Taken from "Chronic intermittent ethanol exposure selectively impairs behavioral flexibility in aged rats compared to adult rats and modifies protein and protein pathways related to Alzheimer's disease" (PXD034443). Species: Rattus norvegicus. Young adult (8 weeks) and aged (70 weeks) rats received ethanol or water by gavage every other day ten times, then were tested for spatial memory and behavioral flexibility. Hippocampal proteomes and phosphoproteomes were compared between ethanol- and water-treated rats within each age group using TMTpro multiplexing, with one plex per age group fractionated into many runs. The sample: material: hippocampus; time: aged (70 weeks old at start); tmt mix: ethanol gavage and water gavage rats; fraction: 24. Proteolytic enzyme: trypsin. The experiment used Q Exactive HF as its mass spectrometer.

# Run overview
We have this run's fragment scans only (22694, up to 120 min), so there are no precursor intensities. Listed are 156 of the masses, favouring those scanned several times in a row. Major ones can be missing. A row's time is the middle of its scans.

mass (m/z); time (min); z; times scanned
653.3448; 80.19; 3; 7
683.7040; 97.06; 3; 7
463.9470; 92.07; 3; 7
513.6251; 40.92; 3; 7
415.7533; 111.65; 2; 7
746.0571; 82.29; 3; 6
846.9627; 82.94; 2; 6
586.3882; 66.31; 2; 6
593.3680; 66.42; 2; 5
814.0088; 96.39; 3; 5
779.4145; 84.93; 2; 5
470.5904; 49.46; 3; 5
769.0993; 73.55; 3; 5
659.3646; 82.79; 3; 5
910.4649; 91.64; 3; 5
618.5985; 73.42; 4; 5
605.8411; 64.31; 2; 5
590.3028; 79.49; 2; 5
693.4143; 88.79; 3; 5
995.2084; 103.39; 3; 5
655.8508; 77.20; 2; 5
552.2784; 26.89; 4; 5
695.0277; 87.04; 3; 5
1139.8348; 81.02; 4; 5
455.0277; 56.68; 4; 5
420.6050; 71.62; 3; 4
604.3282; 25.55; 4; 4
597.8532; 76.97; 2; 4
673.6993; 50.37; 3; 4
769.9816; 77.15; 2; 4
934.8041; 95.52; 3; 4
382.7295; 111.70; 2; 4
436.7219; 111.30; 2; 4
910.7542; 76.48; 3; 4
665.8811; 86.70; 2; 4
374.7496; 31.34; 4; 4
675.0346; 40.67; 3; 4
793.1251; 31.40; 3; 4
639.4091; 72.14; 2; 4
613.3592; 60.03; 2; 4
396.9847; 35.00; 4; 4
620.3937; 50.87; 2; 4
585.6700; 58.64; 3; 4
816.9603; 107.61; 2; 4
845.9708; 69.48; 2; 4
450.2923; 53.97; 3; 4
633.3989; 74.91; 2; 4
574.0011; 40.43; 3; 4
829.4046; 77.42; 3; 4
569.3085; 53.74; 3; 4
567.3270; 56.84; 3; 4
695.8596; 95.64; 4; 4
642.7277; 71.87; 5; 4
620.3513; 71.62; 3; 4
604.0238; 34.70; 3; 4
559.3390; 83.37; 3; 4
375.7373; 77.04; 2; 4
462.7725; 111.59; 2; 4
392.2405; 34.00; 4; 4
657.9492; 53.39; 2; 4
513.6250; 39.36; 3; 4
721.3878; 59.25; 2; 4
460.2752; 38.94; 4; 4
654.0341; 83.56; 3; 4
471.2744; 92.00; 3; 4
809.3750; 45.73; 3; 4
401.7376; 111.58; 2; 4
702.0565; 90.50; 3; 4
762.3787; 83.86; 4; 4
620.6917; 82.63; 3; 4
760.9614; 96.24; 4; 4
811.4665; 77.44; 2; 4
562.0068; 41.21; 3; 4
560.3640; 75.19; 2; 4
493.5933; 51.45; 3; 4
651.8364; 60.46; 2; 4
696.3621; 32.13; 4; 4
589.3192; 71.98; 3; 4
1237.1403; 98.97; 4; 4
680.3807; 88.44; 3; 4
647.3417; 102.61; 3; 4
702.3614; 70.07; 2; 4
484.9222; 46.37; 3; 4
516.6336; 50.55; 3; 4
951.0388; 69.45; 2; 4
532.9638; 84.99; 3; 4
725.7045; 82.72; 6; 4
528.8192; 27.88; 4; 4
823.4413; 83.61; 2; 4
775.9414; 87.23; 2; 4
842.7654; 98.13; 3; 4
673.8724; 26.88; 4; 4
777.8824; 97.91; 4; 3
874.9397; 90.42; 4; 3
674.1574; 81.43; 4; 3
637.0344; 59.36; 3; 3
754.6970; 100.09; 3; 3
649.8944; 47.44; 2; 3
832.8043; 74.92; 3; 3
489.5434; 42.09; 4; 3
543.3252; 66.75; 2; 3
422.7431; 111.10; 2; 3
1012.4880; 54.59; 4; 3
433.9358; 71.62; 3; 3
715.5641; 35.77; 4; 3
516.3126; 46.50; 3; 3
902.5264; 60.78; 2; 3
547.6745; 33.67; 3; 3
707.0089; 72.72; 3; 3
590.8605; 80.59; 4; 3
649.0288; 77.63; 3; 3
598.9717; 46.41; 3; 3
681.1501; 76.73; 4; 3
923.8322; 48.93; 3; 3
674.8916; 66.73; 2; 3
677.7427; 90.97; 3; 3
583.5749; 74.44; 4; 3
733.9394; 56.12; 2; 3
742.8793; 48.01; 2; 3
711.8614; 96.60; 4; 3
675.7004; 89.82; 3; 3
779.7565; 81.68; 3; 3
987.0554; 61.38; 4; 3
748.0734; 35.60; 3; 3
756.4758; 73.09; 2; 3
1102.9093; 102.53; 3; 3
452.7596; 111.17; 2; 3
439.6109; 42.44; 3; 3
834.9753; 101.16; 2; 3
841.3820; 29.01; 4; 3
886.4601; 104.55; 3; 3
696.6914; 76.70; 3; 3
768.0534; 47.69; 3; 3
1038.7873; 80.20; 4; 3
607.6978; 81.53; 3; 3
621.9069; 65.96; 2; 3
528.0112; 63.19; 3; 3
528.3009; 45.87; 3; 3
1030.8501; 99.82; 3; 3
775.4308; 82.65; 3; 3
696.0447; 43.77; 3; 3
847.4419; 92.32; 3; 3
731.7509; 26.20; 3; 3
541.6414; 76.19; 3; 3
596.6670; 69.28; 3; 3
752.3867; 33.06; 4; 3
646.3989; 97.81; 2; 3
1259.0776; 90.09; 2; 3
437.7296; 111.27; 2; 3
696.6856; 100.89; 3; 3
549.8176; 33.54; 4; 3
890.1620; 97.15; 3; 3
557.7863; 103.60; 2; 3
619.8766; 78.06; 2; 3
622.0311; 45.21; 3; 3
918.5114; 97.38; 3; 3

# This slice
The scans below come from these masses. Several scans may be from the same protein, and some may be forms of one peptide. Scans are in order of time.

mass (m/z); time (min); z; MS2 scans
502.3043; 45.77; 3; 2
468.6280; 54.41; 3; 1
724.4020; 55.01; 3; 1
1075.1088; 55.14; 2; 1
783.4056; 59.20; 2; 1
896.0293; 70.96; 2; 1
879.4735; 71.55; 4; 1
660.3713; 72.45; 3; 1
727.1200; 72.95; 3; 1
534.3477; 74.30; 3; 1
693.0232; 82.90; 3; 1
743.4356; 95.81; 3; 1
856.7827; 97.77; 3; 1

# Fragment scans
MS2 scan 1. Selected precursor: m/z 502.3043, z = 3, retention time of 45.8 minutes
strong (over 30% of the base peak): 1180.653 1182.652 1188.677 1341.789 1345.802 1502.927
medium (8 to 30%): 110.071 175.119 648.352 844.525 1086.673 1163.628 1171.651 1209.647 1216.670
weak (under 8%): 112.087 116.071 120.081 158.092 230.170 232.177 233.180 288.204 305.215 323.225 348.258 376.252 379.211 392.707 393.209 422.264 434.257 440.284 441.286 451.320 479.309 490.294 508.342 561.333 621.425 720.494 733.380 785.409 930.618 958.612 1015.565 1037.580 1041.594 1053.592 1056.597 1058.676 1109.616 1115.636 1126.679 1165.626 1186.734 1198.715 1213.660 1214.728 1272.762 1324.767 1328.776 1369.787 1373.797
What each peak is: 110.071 is Imm-H, 305.215 is whole tag, 393.209 is b4++, 434.257 is b1+, 451.320 is y1+, 508.342 is y2+, 621.425 is y3+, 648.352 is b3+, 720.494 is y4+, 785.409 is b4+
Candidate sequences:
1. [TMTpro]-EVDHVLGK[TMTpro]	90%

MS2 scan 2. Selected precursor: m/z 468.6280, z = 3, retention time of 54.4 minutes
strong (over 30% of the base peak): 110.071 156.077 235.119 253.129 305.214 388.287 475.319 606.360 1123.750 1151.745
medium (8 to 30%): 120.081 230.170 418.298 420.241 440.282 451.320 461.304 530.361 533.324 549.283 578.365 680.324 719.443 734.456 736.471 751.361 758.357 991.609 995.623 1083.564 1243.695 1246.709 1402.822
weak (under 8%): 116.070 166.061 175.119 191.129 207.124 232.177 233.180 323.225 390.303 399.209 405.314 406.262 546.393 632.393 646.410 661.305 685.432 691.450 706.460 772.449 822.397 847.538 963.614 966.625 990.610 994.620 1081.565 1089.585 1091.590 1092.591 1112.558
What each peak is: 110.071 is Imm-H, 156.077 is y1+, 235.119 is y2-H2O+, 253.129 is y2+, 305.214 is whole tag, 390.303 is a1+, 418.298 is b1+, 475.319 is b2+, 530.361 is internal K[TMTpro]P, 546.393 is internal LK[TMTpro], 578.365 is a3+, 606.360 is b3+, 685.432 is y3+, 691.450 is a4+, 719.443 is b4+, 734.456 is internal GMLK[TMTpro], 1123.750 is a5+, 1151.745 is b5+
Candidate sequences:
1. [TMTpro]-LGMLK[TMTpro]PH	99%

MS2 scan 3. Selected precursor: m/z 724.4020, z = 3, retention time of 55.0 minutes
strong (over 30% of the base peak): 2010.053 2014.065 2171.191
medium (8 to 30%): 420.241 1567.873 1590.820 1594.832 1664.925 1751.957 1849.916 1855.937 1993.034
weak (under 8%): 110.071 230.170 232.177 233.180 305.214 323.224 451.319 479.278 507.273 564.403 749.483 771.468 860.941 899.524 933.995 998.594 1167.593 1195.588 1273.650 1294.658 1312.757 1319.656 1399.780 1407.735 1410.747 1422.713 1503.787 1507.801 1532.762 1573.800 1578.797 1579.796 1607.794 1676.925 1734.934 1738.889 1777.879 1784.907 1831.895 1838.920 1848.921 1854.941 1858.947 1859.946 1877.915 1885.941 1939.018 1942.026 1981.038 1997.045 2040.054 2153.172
What each peak is: -
Candidate sequences: none found

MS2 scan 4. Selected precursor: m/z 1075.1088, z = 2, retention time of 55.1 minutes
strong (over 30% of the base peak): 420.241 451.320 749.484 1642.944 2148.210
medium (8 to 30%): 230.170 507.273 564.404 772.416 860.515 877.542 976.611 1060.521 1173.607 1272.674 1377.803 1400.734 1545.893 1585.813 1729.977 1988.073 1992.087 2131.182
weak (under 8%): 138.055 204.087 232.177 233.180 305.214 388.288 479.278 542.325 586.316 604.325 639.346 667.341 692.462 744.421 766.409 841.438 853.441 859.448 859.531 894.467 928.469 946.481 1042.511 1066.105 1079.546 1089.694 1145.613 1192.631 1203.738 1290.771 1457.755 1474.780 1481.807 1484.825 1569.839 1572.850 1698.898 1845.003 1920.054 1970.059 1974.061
What each peak is: 305.214 is whole tag, 420.241 is b1+, 451.320 is y1+, 479.278 is a2+, 507.273 is b2+, 564.404 is y2+, 586.316 is b3-H2O+, 604.325 is b3+, 692.462 is y3+, 744.421 is a5+, 749.484 is y4+, 772.416 is b5+, 841.438 is b6-H2O+, 859.448 is b6+, 860.515 is y5-NH3+, 877.542 is y5+, 928.469 is b7-H2O+, 946.481 is b7+, 976.611 is y6+, 1042.511 is b8-H2O+, 1060.521 is b8+, 1066.105 is precursor-H2O++, 1089.694 is y7+, 1145.613 is a9+, 1173.607 is b9+, 1203.738 is y8+, 1272.674 is b10+, 1290.771 is y9+, 1377.803 is y10+, 1400.734 is b11+, 1457.755 is b12+, 1545.893 is y12+, 1585.813 is b13+, 1642.944 is y13+, 1698.898 is b14+, 1729.977 is y14+
Candidate sequences:
1. [TMTpro]-DSPPASSNIVQGQIK[TMTpro]	99%

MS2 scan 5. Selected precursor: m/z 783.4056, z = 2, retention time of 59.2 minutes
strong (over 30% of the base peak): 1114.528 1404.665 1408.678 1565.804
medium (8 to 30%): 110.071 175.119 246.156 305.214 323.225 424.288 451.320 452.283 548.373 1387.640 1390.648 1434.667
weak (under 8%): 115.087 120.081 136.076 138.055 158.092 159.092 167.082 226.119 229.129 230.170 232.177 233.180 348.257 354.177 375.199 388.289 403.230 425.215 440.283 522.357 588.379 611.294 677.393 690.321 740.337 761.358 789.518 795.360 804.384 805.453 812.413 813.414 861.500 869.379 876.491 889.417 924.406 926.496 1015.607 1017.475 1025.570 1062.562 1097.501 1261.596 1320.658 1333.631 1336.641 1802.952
What each peak is: 120.081 is Imm-F, 158.092 is y1-NH3+, 159.092 is Imm-W, 175.119 is y1+, 229.129 is y2-NH3+, 246.156 is y2+, 305.214 is whole tag, 354.177 is internal PQQ, 375.199 is y3+, 424.288 is a1+, 425.215 is internal PQQA, 452.283 is b1+, 611.294 is internal PQQAW, 677.393 is b3+, 690.321 is y5+, 740.337 is internal PQQAWE, 761.358 is y6+, 805.453 is b4+, 876.491 is b5+, 889.417 is y7+, 1017.475 is y8+, 1062.562 is b6+, 1097.501 is y9-NH3+, 1114.528 is y9+, 1320.658 is b8+, 1565.804 is precursor+
Candidate sequences:
1. [TMTpro]-FPQQAWEEAR	99%

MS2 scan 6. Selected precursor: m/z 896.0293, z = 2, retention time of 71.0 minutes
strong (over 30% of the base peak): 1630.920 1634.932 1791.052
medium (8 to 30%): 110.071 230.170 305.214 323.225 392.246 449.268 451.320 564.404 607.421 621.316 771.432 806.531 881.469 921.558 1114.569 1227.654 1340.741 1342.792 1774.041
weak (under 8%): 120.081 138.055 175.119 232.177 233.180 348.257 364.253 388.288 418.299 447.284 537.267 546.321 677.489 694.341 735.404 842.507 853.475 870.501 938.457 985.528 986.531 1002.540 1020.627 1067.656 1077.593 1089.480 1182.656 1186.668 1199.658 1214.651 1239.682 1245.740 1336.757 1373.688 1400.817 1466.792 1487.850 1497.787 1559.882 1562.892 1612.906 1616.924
What each peak is: 305.214 is whole tag, 364.253 is a1+, 392.246 is b1+, 449.268 is b2+, 451.320 is y1+, 537.267 is internal PPQVD, 546.321 is b3+, 564.404 is y2+, 677.489 is y3+, 771.432 is b5+, 806.531 is y4+, 842.507 is a6+, 853.475 is b6-NH3+, 870.501 is b6+, 921.558 is y5+, 985.528 is b7+, 986.531 is b7+ iso1, 1020.627 is y6+, 1114.569 is b8+, 1199.658 is a9+, 1227.654 is b9+, 1245.740 is y8+, 1340.741 is b10+, 1342.792 is y9+, 1791.052 is precursor+
Candidate sequences:
1. [TMTpro]-SGPPQVDELLK[TMTpro]	99%

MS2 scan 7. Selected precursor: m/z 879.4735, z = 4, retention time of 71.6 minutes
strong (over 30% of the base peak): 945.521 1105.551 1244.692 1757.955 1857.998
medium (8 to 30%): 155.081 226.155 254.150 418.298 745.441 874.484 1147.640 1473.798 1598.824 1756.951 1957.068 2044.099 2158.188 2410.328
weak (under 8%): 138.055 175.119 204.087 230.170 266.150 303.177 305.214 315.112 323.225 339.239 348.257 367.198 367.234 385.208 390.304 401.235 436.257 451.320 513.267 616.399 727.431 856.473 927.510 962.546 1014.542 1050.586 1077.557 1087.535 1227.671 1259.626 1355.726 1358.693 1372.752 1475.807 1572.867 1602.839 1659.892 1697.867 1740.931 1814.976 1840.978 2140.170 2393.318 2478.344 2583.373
What each peak is: 155.081 is internal PG, 175.119 is y1+, 254.150 is internal PGV, 303.177 is y2+, 305.214 is whole tag, 315.112 is internal C[Carbamidomethyl]PG, 367.234 is internal PGVL, 385.208 is internal SVTP, 390.304 is a1+, 418.298 is b1+, 513.267 is internal PSVTQ, 616.399 is b3+, 727.431 is b4-H2O+, 745.441 is b4+, 856.473 is b5-H2O+, 874.484 is b5+, 927.510 is b6-H2O+, 945.521 is b6+, 1050.586 is y6+, 1077.557 is a7+, 1087.535 is b7-H2O+, 1105.551 is b7+, 1147.640 is y7+, 1227.671 is y8-NH3+, 1244.692 is y8+, 1259.626 is b9+, 1355.726 is y9-NH3+, 1358.693 is b10+, 1372.752 is y9+, 1473.798 is y10+, 1572.867 is y11+, 1659.892 is y12+, 1740.931 is b14-H2O+, 1756.951 is y13+, 1840.978 is y14-NH3+, 1857.998 is y14+, 1957.068 is y15+, 2044.099 is y16+, 2140.170 is y17-NH3+, 2393.318 is y20-NH3+, 2410.328 is y20+
Candidate sequences:
1. [TMTpro]-LPTEEAC[Carbamidomethyl]PGVLSVTPSVTQPPGK[TMTpro]EEQR	99%

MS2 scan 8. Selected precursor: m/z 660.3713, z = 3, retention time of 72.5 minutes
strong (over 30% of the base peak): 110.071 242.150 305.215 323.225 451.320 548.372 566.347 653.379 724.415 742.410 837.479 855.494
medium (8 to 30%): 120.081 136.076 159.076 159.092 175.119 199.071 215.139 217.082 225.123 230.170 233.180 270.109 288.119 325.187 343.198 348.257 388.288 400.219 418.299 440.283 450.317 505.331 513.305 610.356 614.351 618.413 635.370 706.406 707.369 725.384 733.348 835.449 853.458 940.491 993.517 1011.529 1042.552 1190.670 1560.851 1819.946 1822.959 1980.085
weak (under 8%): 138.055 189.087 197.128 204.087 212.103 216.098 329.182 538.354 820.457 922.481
What each peak is: 159.076 is internal AS, 189.087 is internal SE-CO, 197.128 is internal TL-H2O, 199.071 is internal SE-H2O, 215.139 is internal TL, 216.098 is internal TN, 217.082 is internal SE, 225.123 is b2-NH3+, 242.150 is b2+, 270.109 is internal ASE-H2O, 288.119 is internal ASE, 305.215 is whole tag, 325.187 is b3-H2O+, 329.182 is internal TNL, 343.198 is b3+, 400.219 is internal LATN, 451.320 is y1+, 566.347 is y2+, 610.356 is b6-H2O+, 635.370 is y3-H2O+, 653.379 is y3+, 706.406 is y4-H2O+, 724.415 is y4+, 725.384 is b7-NH3+, 742.410 is b7+, 835.449 is y5-H2O+, 837.479 is b8-H2O+, 853.458 is y5+, 855.494 is b8+, 922.481 is y6-H2O+, 940.491 is y6+, 993.517 is y7-H2O+, 1011.529 is y7+
Candidate sequences:
1. LQTLATNLLASEASDK[TMTpro]	99%

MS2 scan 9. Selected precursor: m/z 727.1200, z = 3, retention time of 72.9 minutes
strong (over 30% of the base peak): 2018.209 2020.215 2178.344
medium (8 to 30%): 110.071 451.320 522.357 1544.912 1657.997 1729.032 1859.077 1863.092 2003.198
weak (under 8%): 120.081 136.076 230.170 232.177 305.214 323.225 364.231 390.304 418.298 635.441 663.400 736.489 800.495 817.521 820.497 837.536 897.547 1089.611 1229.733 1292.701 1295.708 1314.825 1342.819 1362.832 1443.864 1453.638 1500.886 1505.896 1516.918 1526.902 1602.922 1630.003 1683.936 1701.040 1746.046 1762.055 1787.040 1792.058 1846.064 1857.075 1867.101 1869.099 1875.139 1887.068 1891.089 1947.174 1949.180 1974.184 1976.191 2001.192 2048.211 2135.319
What each peak is: 120.081 is Imm-F, 305.214 is whole tag, 390.304 is a1+, 418.298 is b1+, 451.320 is y1+, 522.357 is y2+, 635.441 is y3+, 663.400 is b10-NH3++, 736.489 is y4+, 800.495 is b5-NH3+, 817.521 is b5+, 837.536 is y5+, 897.547 is b6-NH3+, 1229.733 is b9+, 1314.825 is a10+, 1342.819 is b10+, 1362.832 is y10+, 1443.864 is b11+, 1516.918 is a12+, 1526.902 is b12-H2O+, 1544.912 is b12+, 1630.003 is a13+, 1657.997 is b13+, 1701.040 is a14+, 1729.032 is b14+, 1762.055 is y14+
Candidate sequences:
1. [TMTpro]-IATARPPAFITTIAK[TMTpro]	99%

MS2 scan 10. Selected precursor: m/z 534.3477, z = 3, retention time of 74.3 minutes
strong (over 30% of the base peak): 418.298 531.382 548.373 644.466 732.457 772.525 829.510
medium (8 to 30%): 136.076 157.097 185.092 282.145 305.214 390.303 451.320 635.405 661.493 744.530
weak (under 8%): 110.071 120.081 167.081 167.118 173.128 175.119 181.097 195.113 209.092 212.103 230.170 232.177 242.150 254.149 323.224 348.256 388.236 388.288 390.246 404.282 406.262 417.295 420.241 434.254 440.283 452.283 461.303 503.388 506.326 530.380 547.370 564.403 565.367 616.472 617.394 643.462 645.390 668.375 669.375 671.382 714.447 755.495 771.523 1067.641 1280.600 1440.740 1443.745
What each peak is: 157.097 is internal PS-CO, 167.081 is internal PS-H2O, 167.118 is internal PP-CO, 185.092 is internal PS, 195.113 is internal PP, 242.150 is internal LQ, 282.145 is internal PPS, 305.214 is whole tag, 390.303 is a1+, 418.298 is b1+, 451.320 is y1+, 452.283 is internal LLQP, 503.388 is a2+, 531.382 is b2+, 548.373 is y2+, 616.472 is a3+, 617.394 is y3-H2O+, 635.405 is y3+, 644.466 is b3+, 714.447 is y4-H2O+, 732.457 is y4+, 744.530 is a4+, 755.495 is b4-NH3+, 772.525 is b4+, 829.510 is y5+
Candidate sequences:
1. [TMTpro]-LLLQPPSPK[TMTpro]	99%

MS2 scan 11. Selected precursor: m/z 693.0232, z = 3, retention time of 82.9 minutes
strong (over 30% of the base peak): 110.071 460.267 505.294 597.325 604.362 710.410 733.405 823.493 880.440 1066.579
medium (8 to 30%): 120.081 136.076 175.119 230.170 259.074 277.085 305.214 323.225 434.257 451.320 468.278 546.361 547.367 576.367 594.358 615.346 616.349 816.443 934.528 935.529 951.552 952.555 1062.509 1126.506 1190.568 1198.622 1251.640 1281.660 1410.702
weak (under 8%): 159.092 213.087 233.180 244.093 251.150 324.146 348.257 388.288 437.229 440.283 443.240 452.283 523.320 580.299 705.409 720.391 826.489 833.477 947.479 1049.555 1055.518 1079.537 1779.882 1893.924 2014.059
What each peak is: 110.071 is Imm-H, 159.092 is Imm-W, 175.119 is y1+, 244.093 is internal DQ, 251.150 is internal IH, 259.074 is internal EM[Oxidation]-H2O, 277.085 is internal EM[Oxidation], 305.214 is whole tag, 324.146 is internal HW, 434.257 is b1+, 437.229 is internal IHW, 443.240 is y3-NH3+, 460.267 is y3+, 505.294 is b2+, 576.367 is a3+, 580.299 is y4-NH3+, 597.325 is y4+, 604.362 is b3+, 705.409 is a4+, 710.410 is y5+, 733.405 is b4+, 816.443 is b5-CH4SO+, 823.493 is y6+, 880.440 is b5+, 934.528 is y7-NH3+, 947.479 is b6-CH4SO+, 951.552 is y7+, 1049.555 is y8-NH3+, 1062.509 is b7-CH4SO+, 1066.579 is y8+, 1126.506 is b7+, 1190.568 is b8-CH4SO+
Candidate sequences:
1. [TMTpro]-EAVEM[Oxidation]MDQIIHWVR	95%

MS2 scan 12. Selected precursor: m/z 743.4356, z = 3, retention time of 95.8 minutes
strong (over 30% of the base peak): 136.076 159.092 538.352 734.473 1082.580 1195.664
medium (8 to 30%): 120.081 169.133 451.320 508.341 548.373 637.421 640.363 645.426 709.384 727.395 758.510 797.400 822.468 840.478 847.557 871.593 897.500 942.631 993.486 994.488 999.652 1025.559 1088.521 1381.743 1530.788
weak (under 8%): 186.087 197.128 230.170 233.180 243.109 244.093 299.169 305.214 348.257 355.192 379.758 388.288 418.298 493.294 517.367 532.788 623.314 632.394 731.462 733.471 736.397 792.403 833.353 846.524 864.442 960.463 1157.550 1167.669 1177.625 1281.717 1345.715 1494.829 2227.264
What each peak is: 120.081 is Imm-F, 159.092 is Imm-W, 169.133 is internal PV-CO, 186.087 is internal GQ, 197.128 is internal PV, 243.109 is internal GQG, 299.169 is internal LGQ, 305.214 is whole tag, 451.320 is y1+, 493.294 is b2+, 538.352 is y2+, 637.421 is y3+, 640.363 is b3+, 709.384 is b4-H2O+, 727.395 is b4+, 734.473 is y4+, 822.468 is b5-H2O+, 840.478 is b5+, 847.557 is y5+, 897.500 is b6+, 1025.559 is b7+, 1082.580 is b8+, 1167.669 is a9+, 1195.664 is b9+, 1381.743 is b10+, 1494.829 is b11+
Candidate sequences:
1. [TMTpro]-STFSLGQGLWLPVSK[TMTpro]	99%

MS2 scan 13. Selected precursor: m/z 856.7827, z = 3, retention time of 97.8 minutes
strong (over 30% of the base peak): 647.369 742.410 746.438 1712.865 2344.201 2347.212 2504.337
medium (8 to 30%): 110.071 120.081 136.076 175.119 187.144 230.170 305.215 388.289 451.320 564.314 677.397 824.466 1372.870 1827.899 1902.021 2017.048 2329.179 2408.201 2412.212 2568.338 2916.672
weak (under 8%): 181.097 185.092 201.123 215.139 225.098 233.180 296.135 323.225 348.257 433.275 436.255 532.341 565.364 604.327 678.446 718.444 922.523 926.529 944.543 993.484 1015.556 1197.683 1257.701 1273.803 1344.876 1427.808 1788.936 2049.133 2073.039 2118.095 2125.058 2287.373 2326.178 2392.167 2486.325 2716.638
What each peak is: -
Candidate sequences: not identified

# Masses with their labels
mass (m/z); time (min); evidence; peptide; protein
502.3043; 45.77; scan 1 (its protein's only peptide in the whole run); [TMTpro]-EVDHVLGK[TMTpro]; Cyp20a1 (rests on one peptide)
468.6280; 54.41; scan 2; [TMTpro]-LGMLK[TMTpro]PH; Wdr7
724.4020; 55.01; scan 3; no label; -
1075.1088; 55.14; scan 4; [TMTpro]-DSPPASSNIVQGQIK[TMTpro]; Wdr7
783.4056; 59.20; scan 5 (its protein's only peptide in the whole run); [TMTpro]-FPQQAWEEAR; Scaper (rests on one peptide)
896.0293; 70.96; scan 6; [TMTpro]-SGPPQVDELLK[TMTpro]; Akap1
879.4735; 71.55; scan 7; [TMTpro]-LPTEEAC[Carbamidomethyl]PGVLSVTPSVTQPPGK[TMTpro]EEQR; Akap1
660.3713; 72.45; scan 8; LQTLATNLLASEASDK[TMTpro]; Wdr7
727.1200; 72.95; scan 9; [TMTpro]-IATARPPAFITTIAK[TMTpro]; Wdr7
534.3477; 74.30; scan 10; [TMTpro]-LLLQPPSPK[TMTpro]; Wdr7
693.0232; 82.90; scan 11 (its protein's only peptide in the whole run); [TMTpro]-EAVEM[Oxidation]MDQIIHWVR; Renbp (rests on one peptide)
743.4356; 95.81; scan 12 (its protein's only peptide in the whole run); [TMTpro]-STFSLGQGLWLPVSK[TMTpro]; Astn2 (rests on one peptide)
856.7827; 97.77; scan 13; no label; -

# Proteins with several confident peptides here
- Scans 2, 4, 8, 9 and 10: 5 peptides of WD repeat-containing protein 7 (Wdr7, Q9ERH3). These scans cover residues 648-663, 824-830, 934-948, 1180-1188 and 1260-1274 of its 1488 residues.
- Scans 6 and 7: 2 peptides of A-kinase anchor protein 1, mitochondrial (Akap1, O88884). These scans cover residues 53-79 and 237-247 of its 854 residues.